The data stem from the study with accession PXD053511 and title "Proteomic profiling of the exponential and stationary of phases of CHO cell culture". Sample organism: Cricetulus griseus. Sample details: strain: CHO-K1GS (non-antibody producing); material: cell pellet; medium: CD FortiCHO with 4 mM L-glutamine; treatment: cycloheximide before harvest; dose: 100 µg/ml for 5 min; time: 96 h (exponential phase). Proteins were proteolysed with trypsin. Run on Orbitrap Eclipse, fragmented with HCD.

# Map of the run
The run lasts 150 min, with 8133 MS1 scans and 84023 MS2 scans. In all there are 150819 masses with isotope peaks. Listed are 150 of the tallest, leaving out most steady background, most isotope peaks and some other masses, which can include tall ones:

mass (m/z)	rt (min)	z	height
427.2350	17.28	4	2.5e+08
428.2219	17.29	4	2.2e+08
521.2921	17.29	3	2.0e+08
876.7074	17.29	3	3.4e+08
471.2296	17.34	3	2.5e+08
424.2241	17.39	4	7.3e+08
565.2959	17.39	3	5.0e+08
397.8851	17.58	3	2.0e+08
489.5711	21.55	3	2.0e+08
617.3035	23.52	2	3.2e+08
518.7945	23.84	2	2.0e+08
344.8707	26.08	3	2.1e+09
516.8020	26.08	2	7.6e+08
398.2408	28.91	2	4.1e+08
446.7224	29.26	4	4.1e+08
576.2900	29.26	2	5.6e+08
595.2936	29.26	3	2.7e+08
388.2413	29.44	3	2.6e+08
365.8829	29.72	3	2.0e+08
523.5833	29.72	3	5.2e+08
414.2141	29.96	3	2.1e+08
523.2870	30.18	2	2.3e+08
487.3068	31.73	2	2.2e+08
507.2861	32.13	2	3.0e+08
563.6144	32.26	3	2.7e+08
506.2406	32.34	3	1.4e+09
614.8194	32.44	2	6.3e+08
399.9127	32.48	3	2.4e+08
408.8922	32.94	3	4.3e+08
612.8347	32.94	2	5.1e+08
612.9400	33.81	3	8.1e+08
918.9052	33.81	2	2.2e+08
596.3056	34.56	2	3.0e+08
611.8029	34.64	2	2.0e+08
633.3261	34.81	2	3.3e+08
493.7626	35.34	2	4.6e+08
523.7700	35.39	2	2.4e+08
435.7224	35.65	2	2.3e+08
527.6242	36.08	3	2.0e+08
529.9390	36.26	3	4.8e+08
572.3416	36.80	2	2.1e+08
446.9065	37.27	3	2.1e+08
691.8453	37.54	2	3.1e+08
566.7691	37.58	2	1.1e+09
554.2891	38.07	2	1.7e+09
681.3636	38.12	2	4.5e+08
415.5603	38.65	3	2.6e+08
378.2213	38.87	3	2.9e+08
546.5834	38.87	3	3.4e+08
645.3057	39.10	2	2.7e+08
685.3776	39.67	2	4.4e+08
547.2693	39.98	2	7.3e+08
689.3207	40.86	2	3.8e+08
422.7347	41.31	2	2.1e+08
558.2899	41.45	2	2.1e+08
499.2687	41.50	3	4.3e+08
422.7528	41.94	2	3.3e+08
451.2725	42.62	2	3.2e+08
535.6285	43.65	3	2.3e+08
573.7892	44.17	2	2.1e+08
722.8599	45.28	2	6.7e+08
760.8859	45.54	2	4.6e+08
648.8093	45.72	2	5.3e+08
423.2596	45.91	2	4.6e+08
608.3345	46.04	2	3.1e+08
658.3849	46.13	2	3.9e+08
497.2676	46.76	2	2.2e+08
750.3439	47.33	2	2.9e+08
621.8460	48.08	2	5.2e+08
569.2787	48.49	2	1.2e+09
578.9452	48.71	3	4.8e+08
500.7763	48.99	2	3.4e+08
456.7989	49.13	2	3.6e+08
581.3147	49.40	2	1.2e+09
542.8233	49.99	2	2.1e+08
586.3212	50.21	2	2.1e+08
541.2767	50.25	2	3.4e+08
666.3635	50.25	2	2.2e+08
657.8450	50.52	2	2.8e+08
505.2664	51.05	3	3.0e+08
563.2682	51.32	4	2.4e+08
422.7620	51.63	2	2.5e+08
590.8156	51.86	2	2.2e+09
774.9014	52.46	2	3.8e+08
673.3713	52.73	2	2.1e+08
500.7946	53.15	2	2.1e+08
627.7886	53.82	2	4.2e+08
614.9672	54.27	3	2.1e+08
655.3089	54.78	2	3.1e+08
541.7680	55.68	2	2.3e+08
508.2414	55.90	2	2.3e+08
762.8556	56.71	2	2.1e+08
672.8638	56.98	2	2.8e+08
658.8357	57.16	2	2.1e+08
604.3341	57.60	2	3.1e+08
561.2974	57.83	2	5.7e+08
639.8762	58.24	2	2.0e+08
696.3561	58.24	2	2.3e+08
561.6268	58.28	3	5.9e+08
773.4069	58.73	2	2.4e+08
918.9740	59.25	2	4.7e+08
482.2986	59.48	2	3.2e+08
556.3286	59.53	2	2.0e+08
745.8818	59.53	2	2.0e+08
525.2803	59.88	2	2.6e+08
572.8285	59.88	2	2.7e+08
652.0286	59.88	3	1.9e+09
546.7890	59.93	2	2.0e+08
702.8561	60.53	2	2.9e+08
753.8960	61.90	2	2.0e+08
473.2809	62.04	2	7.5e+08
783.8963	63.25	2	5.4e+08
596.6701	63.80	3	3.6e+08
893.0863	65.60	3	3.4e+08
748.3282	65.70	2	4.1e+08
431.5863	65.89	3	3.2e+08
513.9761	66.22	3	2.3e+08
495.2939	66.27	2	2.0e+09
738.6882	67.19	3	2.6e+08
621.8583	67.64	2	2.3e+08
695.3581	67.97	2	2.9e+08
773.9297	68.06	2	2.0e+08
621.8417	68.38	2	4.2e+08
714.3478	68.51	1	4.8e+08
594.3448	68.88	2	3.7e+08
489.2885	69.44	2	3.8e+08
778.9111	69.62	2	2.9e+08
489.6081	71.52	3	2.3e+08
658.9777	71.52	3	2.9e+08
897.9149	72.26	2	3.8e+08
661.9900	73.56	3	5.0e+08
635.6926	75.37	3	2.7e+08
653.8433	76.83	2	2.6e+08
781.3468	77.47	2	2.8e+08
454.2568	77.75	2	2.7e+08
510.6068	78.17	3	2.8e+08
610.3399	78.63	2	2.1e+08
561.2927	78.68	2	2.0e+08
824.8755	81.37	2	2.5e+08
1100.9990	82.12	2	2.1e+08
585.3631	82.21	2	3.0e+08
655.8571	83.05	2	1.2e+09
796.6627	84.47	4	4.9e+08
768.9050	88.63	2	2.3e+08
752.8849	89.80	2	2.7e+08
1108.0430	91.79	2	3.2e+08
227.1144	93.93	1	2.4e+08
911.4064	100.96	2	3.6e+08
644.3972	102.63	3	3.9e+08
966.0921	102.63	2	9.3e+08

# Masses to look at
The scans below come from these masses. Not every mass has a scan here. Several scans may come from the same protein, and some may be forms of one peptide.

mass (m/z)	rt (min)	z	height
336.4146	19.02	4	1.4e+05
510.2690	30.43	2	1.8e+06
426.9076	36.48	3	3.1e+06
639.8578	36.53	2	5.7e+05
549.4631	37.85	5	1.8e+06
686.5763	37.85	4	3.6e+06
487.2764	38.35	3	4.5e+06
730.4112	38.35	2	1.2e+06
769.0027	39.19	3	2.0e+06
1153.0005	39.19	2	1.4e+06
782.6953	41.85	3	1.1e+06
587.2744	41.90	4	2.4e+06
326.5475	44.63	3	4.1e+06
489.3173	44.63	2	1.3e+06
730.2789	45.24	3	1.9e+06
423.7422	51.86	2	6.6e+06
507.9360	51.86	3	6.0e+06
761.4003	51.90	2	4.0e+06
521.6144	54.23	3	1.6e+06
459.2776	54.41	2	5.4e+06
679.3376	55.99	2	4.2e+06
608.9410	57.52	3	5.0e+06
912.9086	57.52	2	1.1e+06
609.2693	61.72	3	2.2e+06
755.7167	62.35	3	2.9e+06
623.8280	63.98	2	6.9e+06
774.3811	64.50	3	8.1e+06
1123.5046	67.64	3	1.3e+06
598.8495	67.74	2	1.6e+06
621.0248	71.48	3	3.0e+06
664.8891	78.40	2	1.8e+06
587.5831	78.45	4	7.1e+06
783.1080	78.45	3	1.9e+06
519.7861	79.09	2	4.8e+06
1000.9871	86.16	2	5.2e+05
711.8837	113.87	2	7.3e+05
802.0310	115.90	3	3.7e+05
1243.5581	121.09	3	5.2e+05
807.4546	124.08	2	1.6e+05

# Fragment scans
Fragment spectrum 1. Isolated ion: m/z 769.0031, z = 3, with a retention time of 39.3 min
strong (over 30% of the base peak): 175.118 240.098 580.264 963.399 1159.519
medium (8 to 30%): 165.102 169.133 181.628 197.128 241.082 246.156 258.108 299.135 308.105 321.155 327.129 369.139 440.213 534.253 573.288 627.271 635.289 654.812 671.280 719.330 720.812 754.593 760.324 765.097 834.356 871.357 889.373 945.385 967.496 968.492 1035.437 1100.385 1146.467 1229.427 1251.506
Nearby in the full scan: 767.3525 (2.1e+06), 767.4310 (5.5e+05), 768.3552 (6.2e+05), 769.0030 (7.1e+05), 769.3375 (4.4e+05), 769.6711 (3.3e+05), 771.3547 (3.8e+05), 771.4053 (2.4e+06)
Likeliest peptide: EQSIC[Carbamidomethyl]AAEEQPVEDGQSDANK 90%
Protein: Translocation protein SEC63 homolog (A0A8C2MZU6)
Peak identities: 534.253 -> y5+, 719.330 -> y7+, 834.356 -> y8+, 963.399 -> y9+, 1159.519 -> y11+, 580.264 -> y11++, 258.108 -> b2+, 760.324 -> b7+, 889.373 -> b8+, 1146.467 -> b10+, 945.385 -> y9-H2O+, 635.289 -> y12-H2O++, 240.098 -> b2-H2O+, 241.082 -> b2-NH3+, 327.129 -> b3-H2O+, 440.213 -> b4-H2O+, 671.280 -> b6-H2O+, 871.357 -> b8-H2O+, 169.133 -> internal PV-CO, 197.128 -> internal PV

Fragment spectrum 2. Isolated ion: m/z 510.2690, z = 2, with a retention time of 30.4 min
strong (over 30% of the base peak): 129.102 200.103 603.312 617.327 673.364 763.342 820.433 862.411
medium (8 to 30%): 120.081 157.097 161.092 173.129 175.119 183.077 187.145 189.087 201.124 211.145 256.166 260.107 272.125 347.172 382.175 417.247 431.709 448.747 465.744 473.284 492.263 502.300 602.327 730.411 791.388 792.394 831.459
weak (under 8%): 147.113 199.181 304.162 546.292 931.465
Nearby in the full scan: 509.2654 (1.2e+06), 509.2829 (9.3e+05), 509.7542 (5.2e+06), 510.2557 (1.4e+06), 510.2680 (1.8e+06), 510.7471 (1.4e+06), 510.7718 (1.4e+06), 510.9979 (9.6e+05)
Likeliest peptide: AQFAEAVQR 99%
Protein: E3 UFM1-protein ligase 1 (Ufl1, A0A8C2LM00)
Peak identities: 175.119 -> y1+, 473.284 -> y4+, 602.327 -> y5+, 673.364 -> y6+, 820.433 -> y7+, 200.103 -> b2+, 347.172 -> b3+, 931.465 -> y8-NH3+, 465.744 -> y8-H2O++, 183.077 -> b2-NH3+, 272.125 -> internal AEA, 120.081 -> immonium F
Apparently also in the isolation window: GVVC[Carbamidomethyl]GEIER/2 at m/z 509.75, with 157.097 -> b2+, 256.166 -> b3+, 304.162 -> y2+, 417.247 -> y3+, 546.292 -> y4+, 603.312 -> y5+, 763.342 -> y6+, 862.411 -> y7+

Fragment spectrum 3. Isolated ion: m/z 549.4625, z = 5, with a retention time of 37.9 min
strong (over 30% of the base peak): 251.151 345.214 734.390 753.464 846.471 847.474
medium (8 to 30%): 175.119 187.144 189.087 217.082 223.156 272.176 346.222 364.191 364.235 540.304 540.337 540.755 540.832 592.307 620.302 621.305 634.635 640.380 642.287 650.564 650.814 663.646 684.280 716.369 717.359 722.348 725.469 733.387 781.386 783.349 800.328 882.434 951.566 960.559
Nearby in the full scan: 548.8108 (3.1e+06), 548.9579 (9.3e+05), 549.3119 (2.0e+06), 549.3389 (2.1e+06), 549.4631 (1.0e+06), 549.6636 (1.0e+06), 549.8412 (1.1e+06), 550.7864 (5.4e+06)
Likeliest peptide: SGPREDLSTDELDKEQHDVTNTTR 90%
Protein: E3 UFM1-protein ligase 1 (Ufl1, A0A8C2LM00)
Peak identities: 175.119 -> y1+, 592.307 -> y5+, 722.348 -> y12++, 634.635 -> y16+++, 663.646 -> y17+++, 642.287 -> b6+
Apparently also in the isolation window: HLLIGVSSDR/2 at m/z 548.81, with 251.151 -> b2+, 364.235 -> b3+, 620.302 -> y6+, 733.387 -> y7+, 846.471 -> y8+

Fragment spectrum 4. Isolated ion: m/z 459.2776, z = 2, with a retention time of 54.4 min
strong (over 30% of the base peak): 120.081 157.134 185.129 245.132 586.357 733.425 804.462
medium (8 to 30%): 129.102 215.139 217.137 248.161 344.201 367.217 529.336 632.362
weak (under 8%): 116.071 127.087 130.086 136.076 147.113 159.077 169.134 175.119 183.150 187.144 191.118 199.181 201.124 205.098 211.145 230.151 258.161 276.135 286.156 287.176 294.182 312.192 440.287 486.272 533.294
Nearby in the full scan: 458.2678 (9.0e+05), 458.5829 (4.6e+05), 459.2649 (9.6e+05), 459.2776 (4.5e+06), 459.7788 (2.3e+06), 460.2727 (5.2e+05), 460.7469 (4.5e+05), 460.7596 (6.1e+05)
Likeliest peptide: IAFGAPLTK 99%
Protein: Short-chain specific acyl-CoA dehydrogenase, mitochondrial (Acads, G3HI59)
Peak identities: 147.113 -> y1+, 248.161 -> y2+, 529.336 -> y5+, 586.357 -> y6+, 733.425 -> y7+, 367.217 -> y7++, 804.462 -> y8+, 185.129 -> b2+, 129.102 -> y1-H2O+, 130.086 -> y1-NH3+, 230.151 -> y2-H2O+, 440.287 -> y4-H2O+, 157.134 -> a2+, 183.150 -> internal PL-CO, 187.144 -> internal LT-CO, 205.098 -> internal FG, 211.145 -> internal PL, 215.139 -> internal LT, 276.135 -> internal AFG, 294.182 -> internal PLT-H2O, 312.192 -> internal PLT, 120.081 -> immonium F

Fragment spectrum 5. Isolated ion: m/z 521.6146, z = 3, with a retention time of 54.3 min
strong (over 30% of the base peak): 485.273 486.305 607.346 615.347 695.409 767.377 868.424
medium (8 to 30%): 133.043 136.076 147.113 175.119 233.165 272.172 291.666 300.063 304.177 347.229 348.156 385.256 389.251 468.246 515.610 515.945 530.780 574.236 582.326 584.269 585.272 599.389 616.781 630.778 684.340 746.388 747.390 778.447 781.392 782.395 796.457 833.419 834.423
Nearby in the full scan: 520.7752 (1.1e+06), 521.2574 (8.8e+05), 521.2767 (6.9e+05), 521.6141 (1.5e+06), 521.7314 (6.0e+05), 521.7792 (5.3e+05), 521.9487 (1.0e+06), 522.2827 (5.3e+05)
Likeliest peptide: KNELPLTC[Carbamidomethyl]PYSLK 99%
Protein: Translocation protein SEC63 homolog (A0A8C2MZU6)
Peak identities: 147.113 -> y1+, 347.229 -> y3+, 607.346 -> y5+, 304.177 -> y5++, 767.377 -> y6+, 868.424 -> y7+, 485.273 -> b4+, 582.326 -> b5+, 291.666 -> b5++, 695.409 -> b6+, 796.457 -> b7+, 530.780 -> y9-H2O++, 468.246 -> b4-NH3+, 778.447 -> b7-H2O+, 515.610 -> precursor-H2O+++, 348.156 -> internal PYS, 133.043 -> immonium C(cam), 136.076 -> immonium Y, 515.945 -> precursor-H2O+++ isotope
Apparently also in the isolation window: LGSAAAEESMETLPR/3 at m/z 521.26, with 175.119 -> y1+, 272.172 -> y2+, 385.256 -> y3+, 486.305 -> y4+, 615.347 -> y5+, 746.388 -> y6+, 833.419 -> y7+

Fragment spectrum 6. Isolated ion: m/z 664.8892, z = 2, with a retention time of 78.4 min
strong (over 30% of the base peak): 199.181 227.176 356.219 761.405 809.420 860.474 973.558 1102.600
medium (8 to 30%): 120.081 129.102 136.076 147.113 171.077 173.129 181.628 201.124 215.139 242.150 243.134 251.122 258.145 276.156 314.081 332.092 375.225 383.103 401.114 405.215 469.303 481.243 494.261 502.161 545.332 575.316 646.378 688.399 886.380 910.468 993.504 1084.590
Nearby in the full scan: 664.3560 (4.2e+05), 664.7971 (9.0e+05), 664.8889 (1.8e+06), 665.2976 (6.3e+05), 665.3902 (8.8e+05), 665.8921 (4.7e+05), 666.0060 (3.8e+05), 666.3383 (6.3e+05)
Likeliest peptide: LIELVDTGLVEK 99%
Protein: Acyl-coenzyme A thioesterase MBLAC2 (Mblac2, G3HL72)
Peak identities: 147.113 -> y1+, 276.156 -> y2+, 375.225 -> y3+, 545.332 -> y5+, 646.378 -> y6+, 761.405 -> y7+, 860.474 -> y8+, 973.558 -> y9+, 1102.600 -> y10+, 227.176 -> b2+, 356.219 -> b3+, 469.303 -> b4+, 129.102 -> y1-H2O+, 258.145 -> y2-H2O+, 1084.590 -> y10-H2O+, 199.181 -> a2+, 215.139 -> internal IE-CO, 243.134 -> internal IE

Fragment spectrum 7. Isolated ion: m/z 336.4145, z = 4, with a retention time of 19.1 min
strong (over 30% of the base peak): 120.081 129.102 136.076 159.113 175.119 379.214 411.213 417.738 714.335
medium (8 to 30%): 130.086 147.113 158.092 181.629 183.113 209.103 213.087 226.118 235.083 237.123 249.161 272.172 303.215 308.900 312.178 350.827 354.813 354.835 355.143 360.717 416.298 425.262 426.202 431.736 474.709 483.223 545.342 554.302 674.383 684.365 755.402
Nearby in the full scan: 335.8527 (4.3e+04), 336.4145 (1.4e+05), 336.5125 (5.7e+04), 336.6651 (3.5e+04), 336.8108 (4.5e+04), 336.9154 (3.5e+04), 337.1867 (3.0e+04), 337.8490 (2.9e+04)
Likeliest peptide: TYINHC[Carbamidomethyl]ELHR 99%
Protein: Follistatin-related protein 1 (Fstl1, A0A8C2MME4)
Peak identities: 175.119 -> y1+, 312.178 -> y2+, 425.262 -> y3+, 554.302 -> y4+, 714.335 -> y5+, 426.202 -> y6++, 483.223 -> y7++, 158.092 -> y1-NH3+, 474.709 -> y7-NH3++, 237.123 -> a2+, 136.076 -> immonium Y

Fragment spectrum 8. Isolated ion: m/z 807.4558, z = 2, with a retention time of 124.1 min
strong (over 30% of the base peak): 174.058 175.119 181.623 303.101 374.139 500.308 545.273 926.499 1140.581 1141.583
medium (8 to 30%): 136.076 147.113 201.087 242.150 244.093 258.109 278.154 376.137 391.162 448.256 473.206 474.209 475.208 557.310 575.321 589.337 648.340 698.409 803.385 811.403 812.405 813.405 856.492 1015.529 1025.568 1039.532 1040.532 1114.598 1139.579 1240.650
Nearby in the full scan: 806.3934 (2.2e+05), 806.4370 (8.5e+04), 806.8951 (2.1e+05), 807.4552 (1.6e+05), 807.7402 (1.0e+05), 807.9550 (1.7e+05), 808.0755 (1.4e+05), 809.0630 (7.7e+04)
Likeliest peptide: GISAFLVPMPTPGLTL 75%
Protein: Short-chain specific acyl-CoA dehydrogenase, mitochondrial (Acads, G3HI59), if the peptide is right
Peak identities: 500.308 -> y5+, 698.409 -> y7+, 926.499 -> y9+, 1025.568 -> y10+, 589.337 -> b6+, 1114.598 -> b11+

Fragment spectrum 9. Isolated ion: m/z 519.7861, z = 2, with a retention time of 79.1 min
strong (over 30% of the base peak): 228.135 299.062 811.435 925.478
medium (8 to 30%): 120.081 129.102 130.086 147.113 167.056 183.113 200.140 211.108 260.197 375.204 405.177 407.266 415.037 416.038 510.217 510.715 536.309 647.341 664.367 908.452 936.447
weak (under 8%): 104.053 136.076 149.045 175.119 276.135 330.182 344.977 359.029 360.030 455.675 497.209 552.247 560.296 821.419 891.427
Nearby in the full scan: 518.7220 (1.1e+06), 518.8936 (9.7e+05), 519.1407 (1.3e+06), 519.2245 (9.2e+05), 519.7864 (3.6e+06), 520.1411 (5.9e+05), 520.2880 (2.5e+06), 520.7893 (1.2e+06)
Likeliest peptide: LNFQEFLK 99%
Protein: Follistatin-related protein 1 (Fstl1, A0A8C2MME4)
Peak identities: 147.113 -> y1+, 260.197 -> y2+, 407.266 -> y3+, 536.309 -> y4+, 664.367 -> y5+, 811.435 -> y6+, 925.478 -> y7+, 228.135 -> b2+, 375.204 -> b3+, 129.102 -> y1-H2O+, 130.086 -> y1-NH3+, 647.341 -> y5-NH3+, 908.452 -> y7-NH3+, 211.108 -> b2-NH3+, 200.140 -> a2+, 276.135 -> internal FQ, 405.177 -> internal FQE, 552.247 -> internal FQEF, 120.081 -> immonium F

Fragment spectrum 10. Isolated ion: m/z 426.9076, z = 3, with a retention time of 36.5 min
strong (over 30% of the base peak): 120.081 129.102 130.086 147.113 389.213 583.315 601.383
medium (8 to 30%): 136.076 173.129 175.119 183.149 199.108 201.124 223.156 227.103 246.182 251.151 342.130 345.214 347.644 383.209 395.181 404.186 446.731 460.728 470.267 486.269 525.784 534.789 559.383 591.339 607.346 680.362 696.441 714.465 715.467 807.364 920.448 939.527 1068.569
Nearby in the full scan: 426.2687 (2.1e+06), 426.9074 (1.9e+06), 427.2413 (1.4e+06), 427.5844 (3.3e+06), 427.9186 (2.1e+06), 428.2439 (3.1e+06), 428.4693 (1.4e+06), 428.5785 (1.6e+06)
Likeliest peptide: IPEDQHSLLVK 99%
Protein: E3 UFM1-protein ligase 1 (Ufl1, A0A8C2LM00)
Peak identities: 147.113 -> y1+, 246.182 -> y2+, 559.383 -> y5+, 696.441 -> y6+, 939.527 -> y8+, 470.267 -> y8++, 1068.569 -> y9+, 534.789 -> y9++, 583.315 -> y10++, 389.213 -> y10+++, 807.364 -> b7+, 404.186 -> b7++, 920.448 -> b8+, 460.728 -> b8++, 129.102 -> y1-H2O+, 130.086 -> y1-NH3+, 525.784 -> y9-H2O++, 395.181 -> b7-H2O++, 183.149 -> a2+, 173.129 -> internal SL-CO, 199.108 -> internal PE-CO, 201.124 -> internal SL, 227.103 -> internal PE, 342.130 -> internal PED

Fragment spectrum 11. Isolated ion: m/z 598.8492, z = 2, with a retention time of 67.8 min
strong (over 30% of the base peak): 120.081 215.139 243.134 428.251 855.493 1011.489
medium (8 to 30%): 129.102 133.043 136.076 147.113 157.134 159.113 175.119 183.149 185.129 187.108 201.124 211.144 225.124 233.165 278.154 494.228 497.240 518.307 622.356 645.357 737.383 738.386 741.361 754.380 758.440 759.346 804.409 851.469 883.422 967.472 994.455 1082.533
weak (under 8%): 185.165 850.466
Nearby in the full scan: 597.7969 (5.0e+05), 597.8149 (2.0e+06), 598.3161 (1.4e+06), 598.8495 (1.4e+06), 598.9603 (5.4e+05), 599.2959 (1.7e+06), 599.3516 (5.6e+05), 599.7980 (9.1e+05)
Likeliest peptide: ELVPIAAQLDK 99%
Protein: Short-chain specific acyl-CoA dehydrogenase, mitochondrial (Acads, G3HI59)
Peak identities: 147.113 -> y1+, 645.357 -> y6+, 758.440 -> y7+, 855.493 -> y8+, 428.251 -> y8++, 243.134 -> b2+, 129.102 -> y1-H2O+, 225.124 -> b2-H2O+, 215.139 -> a2+, 157.134 -> internal IA-CO, 183.149 -> internal PI-CO, 185.129 -> internal IA, 211.144 -> internal PI
Apparently also in the isolation window: SVQEFLTDMK/2 at m/z 599.30, with 187.108 -> b2+, 278.154 -> y2+, 494.228 -> y4+, 754.380 -> y6+, 883.422 -> y7+, 1011.489 -> y8+

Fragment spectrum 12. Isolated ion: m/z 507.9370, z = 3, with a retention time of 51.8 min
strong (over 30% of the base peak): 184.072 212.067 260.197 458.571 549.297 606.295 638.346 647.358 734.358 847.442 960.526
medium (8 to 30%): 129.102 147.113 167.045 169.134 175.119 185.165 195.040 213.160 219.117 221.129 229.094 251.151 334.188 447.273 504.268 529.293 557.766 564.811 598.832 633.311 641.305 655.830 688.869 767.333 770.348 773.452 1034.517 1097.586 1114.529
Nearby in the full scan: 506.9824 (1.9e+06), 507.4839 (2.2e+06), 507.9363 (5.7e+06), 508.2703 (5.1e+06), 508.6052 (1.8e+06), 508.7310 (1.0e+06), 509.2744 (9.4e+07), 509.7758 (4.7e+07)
Likeliest peptide: NNPVHLITEEDLK 99%
Protein: E3 UFM1-protein ligase 1 (Ufl1, A0A8C2LM00)
Peak identities: 147.113 -> y1+, 260.197 -> y2+, 504.268 -> y4+, 633.311 -> y5+, 734.358 -> y6+, 847.442 -> y7+, 960.526 -> y8+, 1097.586 -> y9+, 549.297 -> y9++, 598.832 -> y10++, 647.358 -> y11++, 229.094 -> b2+, 129.102 -> y1-H2O+, 638.346 -> y11-H2O++, 212.067 -> b2-NH3+, 251.151 -> internal HL, 334.188 -> internal PVH, 447.273 -> internal PVHL

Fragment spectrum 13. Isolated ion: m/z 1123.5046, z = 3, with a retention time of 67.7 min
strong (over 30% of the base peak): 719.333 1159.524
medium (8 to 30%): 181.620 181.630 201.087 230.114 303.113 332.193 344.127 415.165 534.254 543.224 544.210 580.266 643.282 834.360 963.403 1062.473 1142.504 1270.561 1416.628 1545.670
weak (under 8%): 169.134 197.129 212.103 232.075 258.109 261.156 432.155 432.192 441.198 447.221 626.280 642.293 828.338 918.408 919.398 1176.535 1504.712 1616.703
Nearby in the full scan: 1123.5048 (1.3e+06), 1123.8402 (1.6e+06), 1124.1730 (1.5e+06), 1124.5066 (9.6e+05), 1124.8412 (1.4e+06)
Compared with scan 1, this peptide measures about 1063.50 Da heavier. Shared peaks include scan 1's y5+, y7+, y8+, y9+, y11+ and y11++.
Likeliest peptide: QTMAEVFEKEQSIC[Carbamidomethyl]AAEEQPVEDGQSDANK 90%
Protein: Translocation protein SEC63 homolog (A0A8C2MZU6)
Peak identities: 261.156 -> y2+, 332.193 -> y3+, 447.221 -> y4+, 534.254 -> y5+, 719.333 -> y7+, 834.360 -> y8+, 963.403 -> y9+, 1062.473 -> y10+, 1159.524 -> y11+, 580.266 -> y11++, 1416.628 -> y13+, 1545.670 -> y14+, 1616.703 -> y15+, 230.114 -> b2+, 432.192 -> b4+, 1142.504 -> y11-NH3+, 1270.561 -> y12-NH3+, 212.103 -> b2-H2O+, 344.127 -> b3-NH3+, 415.165 -> b4-NH3+, 543.224 -> b5-H2O+, 544.210 -> b5-NH3+, 642.293 -> b6-H2O+, 643.282 -> b6-NH3+, 918.408 -> b8-H2O+, 1176.535 -> b10-NH3+, 1504.712 -> b13-NH3+, 169.134 -> internal PV-CO, 197.129 -> internal PV, 201.087 -> internal AE, 232.075 -> internal C[Carbamidomethyl]A, 258.109 -> internal EQ, 303.113 -> internal C[Carbamidomethyl]AA, 432.155 -> internal C[Carbamidomethyl]AAE, 441.198 -> internal PVED, 626.280 -> internal PVEDGQ

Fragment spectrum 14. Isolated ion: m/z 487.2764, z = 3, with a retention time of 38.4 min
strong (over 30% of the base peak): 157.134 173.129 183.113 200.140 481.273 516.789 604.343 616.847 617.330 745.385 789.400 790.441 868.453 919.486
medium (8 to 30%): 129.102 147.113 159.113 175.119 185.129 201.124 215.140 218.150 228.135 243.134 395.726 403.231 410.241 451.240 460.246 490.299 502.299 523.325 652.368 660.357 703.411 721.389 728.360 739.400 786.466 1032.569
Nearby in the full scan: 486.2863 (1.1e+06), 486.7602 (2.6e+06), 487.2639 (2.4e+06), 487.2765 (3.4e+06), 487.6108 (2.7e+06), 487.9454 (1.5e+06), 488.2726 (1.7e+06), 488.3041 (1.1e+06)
Likeliest peptide: QVSILESVNTNKK 99%
Protein: E3 UFM1-protein ligase 1 (Ufl1, A0A8C2LM00)
Peak identities: 147.113 -> y1+, 490.299 -> y4+, 604.343 -> y5+, 703.411 -> y6+, 790.441 -> y7+, 395.726 -> y7++, 919.486 -> y8+, 460.246 -> y8++, 1032.569 -> y9+, 516.789 -> y9++, 616.847 -> y11++, 228.135 -> b2+, 129.102 -> y1-H2O+, 451.240 -> y8-H2O++, 410.241 -> b4-H2O+, 523.325 -> b5-H2O+, 652.368 -> b6-H2O+, 739.400 -> b7-H2O+, 200.140 -> a2+, 481.273 -> precursor-H2O+++, 173.129 -> internal SI-CO, 183.113 -> internal SI-H2O, 201.124 -> internal SI, 215.140 -> internal LE-CO, 243.134 -> internal LE

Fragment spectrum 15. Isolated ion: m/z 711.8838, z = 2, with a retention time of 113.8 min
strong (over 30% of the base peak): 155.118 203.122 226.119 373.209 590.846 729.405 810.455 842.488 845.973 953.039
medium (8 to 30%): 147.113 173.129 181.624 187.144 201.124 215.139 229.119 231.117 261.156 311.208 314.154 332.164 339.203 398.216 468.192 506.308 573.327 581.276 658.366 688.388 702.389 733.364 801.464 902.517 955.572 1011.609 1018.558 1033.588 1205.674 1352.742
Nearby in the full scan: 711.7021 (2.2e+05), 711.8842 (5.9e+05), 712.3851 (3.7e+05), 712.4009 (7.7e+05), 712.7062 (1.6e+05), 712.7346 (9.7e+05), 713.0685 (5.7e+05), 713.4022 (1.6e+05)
Likeliest peptide: C[Pyro-carbamidomethyl]VPQIIAFLHNK 75%
Protein: E3 UFM1-protein ligase 1 (Ufl1, A0A8C2LM00), if the peptide is right
Peak identities: 147.113 -> y1+, 261.156 -> y2+, 398.216 -> y3+, 658.366 -> y5+, 729.405 -> y6+, 842.488 -> y7+, 955.572 -> y8+, 590.846 -> y10++, 468.192 -> b4+, 581.276 -> b5+, 339.203 -> internal PQI

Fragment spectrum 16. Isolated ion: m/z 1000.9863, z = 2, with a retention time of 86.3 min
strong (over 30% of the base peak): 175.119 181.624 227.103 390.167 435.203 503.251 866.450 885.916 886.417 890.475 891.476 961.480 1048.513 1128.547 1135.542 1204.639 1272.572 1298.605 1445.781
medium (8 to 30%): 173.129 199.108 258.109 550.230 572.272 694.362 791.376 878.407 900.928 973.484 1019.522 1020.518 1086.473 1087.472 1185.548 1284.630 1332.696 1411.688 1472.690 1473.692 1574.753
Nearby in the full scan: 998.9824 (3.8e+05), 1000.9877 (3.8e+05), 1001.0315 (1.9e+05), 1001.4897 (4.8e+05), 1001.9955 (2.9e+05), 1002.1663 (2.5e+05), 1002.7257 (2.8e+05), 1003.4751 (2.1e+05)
Likeliest peptide: SLPEYLYSSGLLQDC[Carbamidomethyl]GAK 99%
Protein: Acyl-coenzyme A thioesterase MBLAC2 (Mblac2, G3HL72)
Peak identities: 435.203 -> y4+, 550.230 -> y5+, 791.376 -> y7+, 961.480 -> y9+, 1048.513 -> y10+, 1135.542 -> y11+, 1298.605 -> y12+, 1411.688 -> y13+, 1574.753 -> y14+, 900.928 -> y16++, 572.272 -> b5-H2O+, 173.129 -> a2+, 390.167 -> internal PEY, 503.251 -> internal LPEY

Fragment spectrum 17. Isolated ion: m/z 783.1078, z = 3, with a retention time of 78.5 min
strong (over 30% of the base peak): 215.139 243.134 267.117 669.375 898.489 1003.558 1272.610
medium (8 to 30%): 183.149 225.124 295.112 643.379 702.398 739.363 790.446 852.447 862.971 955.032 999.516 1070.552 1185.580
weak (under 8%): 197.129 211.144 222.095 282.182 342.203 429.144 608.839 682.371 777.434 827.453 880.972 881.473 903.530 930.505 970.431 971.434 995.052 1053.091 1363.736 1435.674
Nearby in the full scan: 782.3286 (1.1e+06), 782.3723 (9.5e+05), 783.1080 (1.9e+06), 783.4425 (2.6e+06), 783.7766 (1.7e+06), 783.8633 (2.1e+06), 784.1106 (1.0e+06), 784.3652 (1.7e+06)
Likeliest peptide: ELVPIAAQLDKEHLFPTAQVK 90%
Protein: Short-chain specific acyl-CoA dehydrogenase, mitochondrial (Acads, G3HI59)
Peak identities: 643.379 -> y6+, 790.446 -> y7+, 903.530 -> y8+, 827.453 -> y14++, 862.971 -> y15++, 898.489 -> y16++, 955.032 -> y17++, 1003.558 -> y18++, 669.375 -> y18+++, 1053.091 -> y19++, 702.398 -> y19+++, 243.134 -> b2+, 342.203 -> b3+, 995.052 -> y18-NH3++, 225.124 -> b2-H2O+, 215.139 -> a2+, 777.434 -> precursor-NH3+++, 183.149 -> internal PI-CO, 197.129 -> internal VP, 211.144 -> internal PI, 282.182 -> internal PIA

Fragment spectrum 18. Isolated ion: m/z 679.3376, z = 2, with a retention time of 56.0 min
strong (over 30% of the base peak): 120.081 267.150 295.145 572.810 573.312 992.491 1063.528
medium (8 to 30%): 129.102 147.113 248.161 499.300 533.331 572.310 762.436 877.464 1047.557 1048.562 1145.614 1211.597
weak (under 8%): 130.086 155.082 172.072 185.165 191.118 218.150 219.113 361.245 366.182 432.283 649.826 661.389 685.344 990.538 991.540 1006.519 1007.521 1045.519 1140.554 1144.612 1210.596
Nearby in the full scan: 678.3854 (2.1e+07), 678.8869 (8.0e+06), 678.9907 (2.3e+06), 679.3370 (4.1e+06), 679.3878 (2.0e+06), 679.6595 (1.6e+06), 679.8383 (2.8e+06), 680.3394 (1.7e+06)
Likeliest peptide: FFADDTQTALTK 99%
Protein: E3 UFM1-protein ligase 1 (Ufl1, A0A8C2LM00)
Peak identities: 147.113 -> y1+, 248.161 -> y2+, 361.245 -> y3+, 432.283 -> y4+, 533.331 -> y5+, 661.389 -> y6+, 762.436 -> y7+, 877.464 -> y8+, 992.491 -> y9+, 1063.528 -> y10+, 1210.596 -> y11+, 295.145 -> b2+, 366.182 -> b3+, 129.102 -> y1-H2O+, 130.086 -> y1-NH3+, 1045.519 -> y10-H2O+, 267.150 -> a2+, 191.118 -> internal FA-CO, 219.113 -> internal FA, 120.081 -> immonium F, 1211.597 -> y11+ isotope

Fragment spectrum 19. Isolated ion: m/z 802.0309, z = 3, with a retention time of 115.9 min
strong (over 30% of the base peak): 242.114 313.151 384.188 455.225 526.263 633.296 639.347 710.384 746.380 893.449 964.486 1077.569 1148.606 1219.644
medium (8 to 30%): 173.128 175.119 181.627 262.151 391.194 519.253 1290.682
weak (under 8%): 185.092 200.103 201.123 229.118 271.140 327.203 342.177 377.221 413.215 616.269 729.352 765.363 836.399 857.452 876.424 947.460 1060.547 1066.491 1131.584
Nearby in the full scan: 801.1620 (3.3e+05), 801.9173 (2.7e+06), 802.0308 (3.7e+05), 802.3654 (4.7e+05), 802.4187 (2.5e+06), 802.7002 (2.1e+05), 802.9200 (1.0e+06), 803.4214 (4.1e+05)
Likeliest peptide: SIEDFLSC[Carbamidomethyl]LDSATEAC[Carbamidomethyl]DIMVK 90%
Protein: E3 UFM1-protein ligase 1 (Ufl1, A0A8C2LM00)
Peak identities: 377.221 -> y3+, 765.363 -> y6+, 836.399 -> y7+, 1066.491 -> y9+, 201.123 -> b2+, 173.128 -> a2+

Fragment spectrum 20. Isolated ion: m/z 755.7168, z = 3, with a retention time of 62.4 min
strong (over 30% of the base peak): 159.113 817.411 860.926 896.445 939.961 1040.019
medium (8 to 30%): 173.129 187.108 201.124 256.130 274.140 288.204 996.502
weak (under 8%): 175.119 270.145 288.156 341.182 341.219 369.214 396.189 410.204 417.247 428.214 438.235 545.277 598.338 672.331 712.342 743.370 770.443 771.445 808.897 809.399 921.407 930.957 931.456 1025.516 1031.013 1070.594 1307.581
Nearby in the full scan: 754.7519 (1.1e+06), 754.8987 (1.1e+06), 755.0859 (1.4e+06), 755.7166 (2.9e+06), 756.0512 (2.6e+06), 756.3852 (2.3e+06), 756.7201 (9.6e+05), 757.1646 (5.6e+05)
Likeliest peptide: SVSLSASPIVC[Carbamidomethyl]YQANRDELR 99%
Protein: Follistatin-related protein 1 (Fstl1, A0A8C2MME4)
Peak identities: 175.119 -> y1+, 288.204 -> y2+, 417.247 -> y3+, 712.342 -> y11++, 817.411 -> y13++, 860.926 -> y14++, 896.445 -> y15++, 939.961 -> y16++, 996.502 -> y17++, 1040.019 -> y18++, 187.108 -> b2+, 274.140 -> b3+, 1307.581 -> y10-NH3+, 808.897 -> y13-NH3++, 930.957 -> y16-H2O++, 931.456 -> y16-NH3++, 1031.013 -> y18-H2O++, 256.130 -> b3-H2O+, 369.214 -> b4-H2O+, 159.113 -> a2+, 173.129 -> internal SL-CO, 201.124 -> internal SL, 270.145 -> internal SLS-H2O, 288.156 -> internal SLS, 809.399 -> y13-NH3++ isotope

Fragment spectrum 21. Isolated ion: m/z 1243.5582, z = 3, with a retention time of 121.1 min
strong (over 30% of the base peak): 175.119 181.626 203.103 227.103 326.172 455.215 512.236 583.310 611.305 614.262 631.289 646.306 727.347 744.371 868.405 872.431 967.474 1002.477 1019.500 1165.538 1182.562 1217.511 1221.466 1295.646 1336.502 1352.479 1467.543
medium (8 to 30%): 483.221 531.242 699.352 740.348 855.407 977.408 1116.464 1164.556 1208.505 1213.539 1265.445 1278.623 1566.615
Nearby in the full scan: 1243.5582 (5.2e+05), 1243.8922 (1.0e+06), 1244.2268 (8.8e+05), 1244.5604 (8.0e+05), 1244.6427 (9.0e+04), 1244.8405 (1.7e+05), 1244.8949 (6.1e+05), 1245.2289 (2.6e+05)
Likeliest peptide: SGIQNMLQFYIPEVEGVEQVMDDESDEKEADSP 90%
Protein: a variant or close relative of NFU1 iron-sulfur cluster scaffold homolog, mitochondrial (I79_015748, G3HXM0)
Peak identities: 203.103 -> y2+, 646.306 -> y6+, 977.408 -> y9+, 1221.466 -> y11+, 1336.502 -> y12+, 1467.543 -> y13+, 1566.615 -> y14+, 1217.511 -> y22++, 631.289 -> b6+, 744.371 -> b7+, 872.431 -> b8+, 1019.500 -> b9+, 1182.562 -> b10+, 1295.646 -> b11+, 1208.505 -> y22-H2O++, 483.221 -> b5-NH3+, 614.262 -> b6-NH3+, 727.347 -> b7-NH3+, 855.407 -> b8-NH3+, 1002.477 -> b9-NH3+, 1164.556 -> b10-H2O+, 1165.538 -> b10-NH3+, 1278.623 -> b11-NH3+, 227.103 -> internal PE, 326.172 -> internal PEV, 455.215 -> internal PEVE, 512.236 -> internal PEVEG, 611.305 -> internal PEVEGV

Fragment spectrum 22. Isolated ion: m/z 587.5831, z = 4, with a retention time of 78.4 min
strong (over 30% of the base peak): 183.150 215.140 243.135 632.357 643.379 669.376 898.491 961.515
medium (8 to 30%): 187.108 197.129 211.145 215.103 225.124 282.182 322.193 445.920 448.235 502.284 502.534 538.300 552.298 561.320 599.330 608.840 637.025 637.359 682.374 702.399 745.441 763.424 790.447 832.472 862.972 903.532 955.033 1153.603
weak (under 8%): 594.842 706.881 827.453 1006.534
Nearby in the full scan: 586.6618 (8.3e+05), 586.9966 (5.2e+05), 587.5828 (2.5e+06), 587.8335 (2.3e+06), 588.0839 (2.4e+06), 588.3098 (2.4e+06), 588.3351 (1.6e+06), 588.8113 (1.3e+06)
The same neutral mass as scan 17, at another charge and at about the same time. Shared peaks include that scan's y7+, y8+, y14++, y15++, y16++, y17++, y18+++ and y19+++.
Likeliest peptide: ELVPIAAQLDKEHLFPTAQVK 99%
Protein: Short-chain specific acyl-CoA dehydrogenase, mitochondrial (Acads, G3HI59)
Peak identities: 643.379 -> y6+, 322.193 -> y6++, 790.447 -> y7+, 903.532 -> y8+, 706.881 -> y12++, 763.424 -> y13++, 827.453 -> y14++, 862.972 -> y15++, 898.491 -> y16++, 599.330 -> y16+++, 955.033 -> y17++, 637.025 -> y17+++, 669.376 -> y18+++, 502.284 -> y18++++, 702.399 -> y19+++, 243.135 -> b2+, 225.124 -> b2-H2O+, 215.140 -> a2+, 183.150 -> internal PI-CO, 197.129 -> internal VP, 211.145 -> internal PI, 282.182 -> internal PIA, 502.534 -> y18++++ isotope, 637.359 -> y17+++ isotope

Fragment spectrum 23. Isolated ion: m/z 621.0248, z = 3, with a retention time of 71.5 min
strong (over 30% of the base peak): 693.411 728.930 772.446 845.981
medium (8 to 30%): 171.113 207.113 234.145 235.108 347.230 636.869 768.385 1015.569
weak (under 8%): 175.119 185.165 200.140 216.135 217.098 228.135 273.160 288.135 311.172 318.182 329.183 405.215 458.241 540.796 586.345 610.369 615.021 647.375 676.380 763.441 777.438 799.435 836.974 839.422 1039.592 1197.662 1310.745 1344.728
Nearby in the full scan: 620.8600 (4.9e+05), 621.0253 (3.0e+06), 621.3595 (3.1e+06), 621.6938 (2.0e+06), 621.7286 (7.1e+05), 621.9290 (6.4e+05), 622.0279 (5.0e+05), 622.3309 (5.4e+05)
Likeliest peptide: GLFSAITRPTAVNSVISK 99%
Protein: E3 UFM1-protein ligase 1 (Ufl1, A0A8C2LM00)
Peak identities: 234.145 -> y2+, 347.230 -> y3+, 647.375 -> y6+, 586.345 -> y11++, 636.869 -> y12++, 693.411 -> y13++, 728.930 -> y14++, 772.446 -> y15++, 845.981 -> y16++, 171.113 -> b2+, 318.182 -> b3+, 405.215 -> b4+, 216.135 -> y2-H2O+, 763.441 -> y15-H2O++, 836.974 -> y16-H2O++, 458.241 -> b5-H2O+, 1197.662 -> b12-NH3+, 615.021 -> precursor-H2O+++, 207.113 -> internal FS-CO, 217.098 -> internal FS-H2O, 235.108 -> internal FS

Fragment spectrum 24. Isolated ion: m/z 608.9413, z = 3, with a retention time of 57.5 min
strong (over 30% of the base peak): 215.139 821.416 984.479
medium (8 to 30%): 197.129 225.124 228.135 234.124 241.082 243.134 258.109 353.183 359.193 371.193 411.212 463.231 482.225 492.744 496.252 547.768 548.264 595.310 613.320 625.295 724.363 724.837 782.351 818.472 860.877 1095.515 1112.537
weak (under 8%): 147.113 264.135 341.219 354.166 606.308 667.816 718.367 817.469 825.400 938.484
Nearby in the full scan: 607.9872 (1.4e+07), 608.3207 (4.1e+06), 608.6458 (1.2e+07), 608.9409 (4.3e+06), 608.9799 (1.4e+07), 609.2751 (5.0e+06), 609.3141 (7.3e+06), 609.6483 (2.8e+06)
Likeliest peptide: NFDNGDSHLDSSEFLK 90%
Protein: Follistatin-related protein 1 (Fstl1, A0A8C2MME4)
Peak identities: 147.113 -> y1+, 825.400 -> y7+, 938.484 -> y8+, 667.816 -> y12++, 724.837 -> y13++, 782.351 -> y14++, 234.124 -> a2+
Apparently also in the isolation window: ELQELVQYPVEHPDK/3 at m/z 608.65, with 243.134 -> b2+, 359.193 -> y3+, 371.193 -> b3+, 496.252 -> y4+, 613.320 -> b5+, 625.295 -> y5+, 724.363 -> y6+, 821.416 -> y7+, 984.479 -> y8+, 1112.537 -> y9+

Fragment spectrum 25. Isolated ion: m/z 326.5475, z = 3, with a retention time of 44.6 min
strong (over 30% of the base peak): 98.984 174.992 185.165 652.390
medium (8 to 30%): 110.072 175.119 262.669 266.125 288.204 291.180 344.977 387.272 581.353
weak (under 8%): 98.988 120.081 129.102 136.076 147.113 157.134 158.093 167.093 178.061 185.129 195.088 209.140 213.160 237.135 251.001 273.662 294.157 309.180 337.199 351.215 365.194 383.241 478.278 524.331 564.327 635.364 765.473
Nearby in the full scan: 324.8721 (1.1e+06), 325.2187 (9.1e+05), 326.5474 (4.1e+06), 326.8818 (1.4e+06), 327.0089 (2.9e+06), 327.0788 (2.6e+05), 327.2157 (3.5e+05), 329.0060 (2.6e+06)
Likeliest peptide: LVIAGHVLR 99%
Protein: Short-chain specific acyl-CoA dehydrogenase, mitochondrial (Acads, G3HI59)
Peak identities: 175.119 -> y1+, 288.204 -> y2+, 387.272 -> y3+, 524.331 -> y4+, 262.669 -> y4++, 581.353 -> y5+, 291.180 -> y5++, 652.390 -> y6+, 765.473 -> y7+, 383.241 -> y7++, 213.160 -> b2+, 158.093 -> y1-NH3+, 564.327 -> y5-NH3+, 635.364 -> y6-NH3+, 185.165 -> a2+, 157.134 -> internal IA-CO, 167.093 -> internal GH-CO, 185.129 -> internal IA, 195.088 -> internal GH, 209.140 -> internal HV-CO, 237.135 -> internal HV, 266.125 -> internal AGH, 294.157 -> internal GHV, 365.194 -> internal AGHV, 110.072 -> immonium H

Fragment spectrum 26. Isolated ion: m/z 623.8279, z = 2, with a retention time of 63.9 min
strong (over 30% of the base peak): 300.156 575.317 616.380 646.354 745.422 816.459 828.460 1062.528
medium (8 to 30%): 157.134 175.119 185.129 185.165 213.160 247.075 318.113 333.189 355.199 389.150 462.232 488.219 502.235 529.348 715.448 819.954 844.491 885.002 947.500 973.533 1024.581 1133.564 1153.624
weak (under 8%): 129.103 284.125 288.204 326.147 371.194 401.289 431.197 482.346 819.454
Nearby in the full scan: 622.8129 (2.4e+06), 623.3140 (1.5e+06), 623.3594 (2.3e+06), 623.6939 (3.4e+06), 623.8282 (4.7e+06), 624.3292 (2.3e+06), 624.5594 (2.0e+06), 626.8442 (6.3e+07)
Likeliest peptide: LADMAVALESAR 99%
Protein: Short-chain specific acyl-CoA dehydrogenase, mitochondrial (Acads, G3HI59)
Peak identities: 175.119 -> y1+, 333.189 -> y3+, 462.232 -> y4+, 575.317 -> y5+, 646.354 -> y6+, 745.422 -> y7+, 816.459 -> y8+, 947.500 -> y9+, 1062.528 -> y10+, 1133.564 -> y11+, 185.129 -> b2+, 300.156 -> b3+, 431.197 -> b4+, 502.235 -> b5+, 157.134 -> a2+, 247.075 -> internal DM, 318.113 -> internal ADM, 389.150 -> internal ADMA
Apparently also in the isolation window: VLLRPQTSEEVSQILR/3 at m/z 623.36, with 213.160 -> b2+, 288.204 -> y2+, 401.289 -> y3+, 482.346 -> b4+, 529.348 -> y4+, 616.380 -> y5+, 715.448 -> y6+, 844.491 -> y7+, 973.533 -> y8+, 1024.581 -> b9+, 1153.624 -> b10+

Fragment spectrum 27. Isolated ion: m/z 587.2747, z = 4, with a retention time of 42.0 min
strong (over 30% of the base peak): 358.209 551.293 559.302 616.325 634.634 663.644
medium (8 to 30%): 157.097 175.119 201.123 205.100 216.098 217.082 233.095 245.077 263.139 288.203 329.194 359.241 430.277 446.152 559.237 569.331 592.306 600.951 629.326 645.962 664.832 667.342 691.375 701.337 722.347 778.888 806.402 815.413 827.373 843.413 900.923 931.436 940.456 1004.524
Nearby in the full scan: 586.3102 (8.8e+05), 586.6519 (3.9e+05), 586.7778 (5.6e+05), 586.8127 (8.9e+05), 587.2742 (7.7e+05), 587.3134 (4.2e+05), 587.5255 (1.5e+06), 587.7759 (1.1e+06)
Relative to scan 3, the neutral mass is about 397.21 Da lighter. Recurring here: scan 3's y1+, y5+, y12++, y16+++ and y17+++. Moved by the same mass: that scan's b6+ to 245.077 (b2+ here).
Likeliest peptide: EDLSTDELDKEQHDVTNTTR 99%
Protein: E3 UFM1-protein ligase 1 (Ufl1, A0A8C2LM00)
Peak identities: 175.119 -> y1+, 592.306 -> y5+, 691.375 -> y6+, 806.402 -> y7+, 664.832 -> y11++, 722.347 -> y12++, 778.888 -> y13++, 843.413 -> y14++, 900.923 -> y15++, 600.951 -> y15+++, 634.634 -> y16+++, 663.644 -> y17+++, 701.337 -> y18+++, 245.077 -> b2+, 217.082 -> a2+

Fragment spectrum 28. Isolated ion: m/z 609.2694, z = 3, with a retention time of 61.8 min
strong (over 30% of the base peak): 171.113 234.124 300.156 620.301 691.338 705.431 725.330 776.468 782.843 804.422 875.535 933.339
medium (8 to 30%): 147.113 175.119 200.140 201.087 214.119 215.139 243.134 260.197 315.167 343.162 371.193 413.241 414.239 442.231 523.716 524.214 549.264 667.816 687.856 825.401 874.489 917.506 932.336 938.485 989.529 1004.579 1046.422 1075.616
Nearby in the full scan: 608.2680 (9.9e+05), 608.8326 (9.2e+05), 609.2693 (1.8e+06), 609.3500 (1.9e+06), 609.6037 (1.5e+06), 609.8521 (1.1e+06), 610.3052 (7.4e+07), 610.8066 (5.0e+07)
Compared with scan 24, this peptide measures about 0.98 Da heavier. The peaks in common include that scan's y1+, y7+, y8+ and y12++. Shifted by that mass, divided by the ion's charge: that scan's y13++ to 725.330, y14++ to 782.843.
Likeliest peptide: NFDN[Deamidated]GDSHLDSSEFLK 90%
Protein: Follistatin-related protein 1 (Fstl1, A0A8C2MME4)
Peak identities: 147.113 -> y1+, 260.197 -> y2+, 825.401 -> y7+, 938.485 -> y8+, 667.816 -> y12++, 725.330 -> y13++, 782.843 -> y14++, 234.124 -> a2+

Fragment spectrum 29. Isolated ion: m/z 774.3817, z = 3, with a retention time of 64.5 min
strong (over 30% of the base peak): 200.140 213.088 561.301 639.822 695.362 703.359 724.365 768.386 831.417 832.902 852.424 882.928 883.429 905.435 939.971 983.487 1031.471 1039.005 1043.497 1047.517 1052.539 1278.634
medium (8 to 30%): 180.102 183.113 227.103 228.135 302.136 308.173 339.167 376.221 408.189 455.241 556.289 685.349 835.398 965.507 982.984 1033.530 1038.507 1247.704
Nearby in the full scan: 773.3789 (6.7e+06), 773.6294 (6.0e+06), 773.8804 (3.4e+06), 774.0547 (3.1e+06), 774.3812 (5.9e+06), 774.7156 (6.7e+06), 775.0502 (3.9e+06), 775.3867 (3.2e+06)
Likeliest peptide: VAHFTFQPDPESLQYGQTQK 99%
Protein: 3-methyl-2-oxobutanoate dehydrogenase (2-methylpropanoyl-transferring) (Bckdhb, A0A9J7FSM8)
Peak identities: 376.221 -> y3+, 561.301 -> y5+, 724.365 -> y6+, 852.424 -> y7+, 965.507 -> y8+, 1052.539 -> y9+, 1278.634 -> y11+, 639.822 -> y11++, 883.429 -> y15++, 308.173 -> b3+, 455.241 -> b4+, 556.289 -> b5+, 703.359 -> b6+, 831.417 -> b7+, 1043.497 -> b9+, 180.102 -> y3-NH3++, 835.398 -> y7-NH3+, 685.349 -> b6-H2O+, 213.088 -> internal PD, 227.103 -> internal PE

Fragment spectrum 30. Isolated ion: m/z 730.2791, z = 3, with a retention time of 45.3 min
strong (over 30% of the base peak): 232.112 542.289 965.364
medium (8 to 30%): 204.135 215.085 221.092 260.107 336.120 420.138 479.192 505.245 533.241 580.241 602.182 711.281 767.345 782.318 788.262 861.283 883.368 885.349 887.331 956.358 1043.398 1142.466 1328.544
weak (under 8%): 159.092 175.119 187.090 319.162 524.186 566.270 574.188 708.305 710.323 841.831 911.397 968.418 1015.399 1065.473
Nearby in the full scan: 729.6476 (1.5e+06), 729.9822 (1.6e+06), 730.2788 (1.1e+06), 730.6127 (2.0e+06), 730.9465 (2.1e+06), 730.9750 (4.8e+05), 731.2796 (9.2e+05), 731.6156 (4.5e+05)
Likeliest peptide: C[Carbamidomethyl]VC[Carbamidomethyl]SC[Carbamidomethyl]GHWVC[Carbamidomethyl]TAMTC[Carbamidomethyl]DGK 99%
Protein: Follistatin-related protein 1 (Fstl1, A0A8C2MME4)
Peak identities: 204.135 -> y2+, 319.162 -> y3+, 479.192 -> y4+, 580.241 -> y5+, 711.281 -> y6+, 782.318 -> y7+, 883.368 -> y8+, 1043.398 -> y9+, 1142.466 -> y10+, 1328.544 -> y11+, 841.831 -> y14++, 885.349 -> y15++, 965.364 -> y16++, 260.107 -> b2+, 420.138 -> b3+, 861.283 -> b7+, 524.186 -> b8++, 956.358 -> y16-H2O++, 232.112 -> a2+, 159.092 -> immonium W

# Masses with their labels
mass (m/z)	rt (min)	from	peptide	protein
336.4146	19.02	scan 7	TYINHC[Carbamidomethyl]ELHR	Fstl1
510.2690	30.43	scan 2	AQFAEAVQR	Ufl1
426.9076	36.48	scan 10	IPEDQHSLLVK	Ufl1
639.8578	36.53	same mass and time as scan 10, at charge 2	IPEDQHSLLVK	Ufl1
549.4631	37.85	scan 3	SGPREDLSTDELDKEQHDVTNTTR	Ufl1
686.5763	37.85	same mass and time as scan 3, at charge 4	SGPREDLSTDELDKEQHDVTNTTR	Ufl1
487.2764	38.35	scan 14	QVSILESVNTNKK	Ufl1
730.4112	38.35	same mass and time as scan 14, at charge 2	QVSILESVNTNKK	Ufl1
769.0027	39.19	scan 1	EQSIC[Carbamidomethyl]AAEEQPVEDGQSDANK	Translocation protein SEC63 homolog (A0A8C2MZU6)
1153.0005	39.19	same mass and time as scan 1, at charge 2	EQSIC[Carbamidomethyl]AAEEQPVEDGQSDANK	Translocation protein SEC63 homolog (A0A8C2MZU6)
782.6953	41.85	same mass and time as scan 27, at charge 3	EDLSTDELDKEQHDVTNTTR	Ufl1
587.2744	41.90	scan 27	EDLSTDELDKEQHDVTNTTR	Ufl1
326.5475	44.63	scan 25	LVIAGHVLR	Acads
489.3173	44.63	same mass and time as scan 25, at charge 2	LVIAGHVLR	Acads
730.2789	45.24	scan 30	C[Carbamidomethyl]VC[Carbamidomethyl]SC[Carbamidomethyl]GHWVC[Carbamidomethyl]TAMTC[Carbamidomethyl]DGK	Fstl1
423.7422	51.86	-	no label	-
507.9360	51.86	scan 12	NNPVHLITEEDLK	Ufl1
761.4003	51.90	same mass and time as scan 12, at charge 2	NNPVHLITEEDLK	Ufl1
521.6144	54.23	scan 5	KNELPLTC[Carbamidomethyl]PYSLK	Translocation protein SEC63 homolog (A0A8C2MZU6)
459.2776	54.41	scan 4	IAFGAPLTK	Acads
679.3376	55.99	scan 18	FFADDTQTALTK	Ufl1
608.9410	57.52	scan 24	NFDNGDSHLDSSEFLK	Fstl1
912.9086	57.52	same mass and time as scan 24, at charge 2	NFDNGDSHLDSSEFLK	Fstl1
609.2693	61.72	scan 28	NFDN[Deamidated]GDSHLDSSEFLK	Fstl1
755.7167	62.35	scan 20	SVSLSASPIVC[Carbamidomethyl]YQANRDELR	Fstl1
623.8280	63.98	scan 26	LADMAVALESAR	Acads
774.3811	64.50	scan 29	VAHFTFQPDPESLQYGQTQK	Bckdhb
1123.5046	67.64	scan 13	QTMAEVFEKEQSIC[Carbamidomethyl]AAEEQPVEDGQSDANK	Translocation protein SEC63 homolog (A0A8C2MZU6)
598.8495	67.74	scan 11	ELVPIAAQLDK	Acads
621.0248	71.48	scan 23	GLFSAITRPTAVNSVISK	Ufl1
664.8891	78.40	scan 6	LIELVDTGLVEK	Mblac2
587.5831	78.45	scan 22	ELVPIAAQLDKEHLFPTAQVK	Acads
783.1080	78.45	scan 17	ELVPIAAQLDKEHLFPTAQVK	Acads
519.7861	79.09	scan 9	LNFQEFLK	Fstl1
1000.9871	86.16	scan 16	SLPEYLYSSGLLQDC[Carbamidomethyl]GAK	Mblac2
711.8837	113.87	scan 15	C[Pyro-carbamidomethyl]VPQIIAFLHNK (uncertain)	Ufl1, if the peptide is right
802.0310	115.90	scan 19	SIEDFLSC[Carbamidomethyl]LDSATEAC[Carbamidomethyl]DIMVK	Ufl1
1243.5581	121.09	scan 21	SGIQNMLQFYIPEVEGVEQVMDDESDEKEADSP	a variant or close relative of NFU1 iron-sulfur cluster scaffold homolog, mitochondrial (G3HXM0)
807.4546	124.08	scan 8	GISAFLVPMPTPGLTL (uncertain)	Acads, if the peptide is right

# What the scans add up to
- Scans 1, 5 and 13: 3 peptides of Translocation protein SEC63 homolog (A0A8C2MZU6). These scans cover residues 288-300 and 477-506 of its 760 residues.
- Scans 2, 3, 10, 12, 14, 18, 19, 23 and 27: 9 peptides of E3 UFM1-protein ligase 1 (Ufl1, A0A8C2LM00). These scans cover residues 18-26, 192-209, 390-415, 559-570, 633-653, 719-729 and 745-768 of its 793 residues. Scan 15 may belong here too.
- Scans 4, 11, 17, 22, 25 and 26: 5 peptides of Short-chain specific acyl-CoA dehydrogenase, mitochondrial (Acads, G3HI59). These scans cover residues 52-72, 298-306, 314-325 and 400-408 of its 412 residues. Scan 8 may belong here too.
- Scans 6 and 16: 2 peptides of Acyl-coenzyme A thioesterase MBLAC2 (Mblac2, G3HL72). These scans cover residues 52-69 and 215-226 of its 279 residues.
- Scans 7, 9, 20, 24, 28 and 30: 5 peptides of Follistatin-related protein 1 (Fstl1, A0A8C2MME4). These scans cover residues 70-79, 101-120, 153-168, 211-218 and 251-268 of its 306 residues.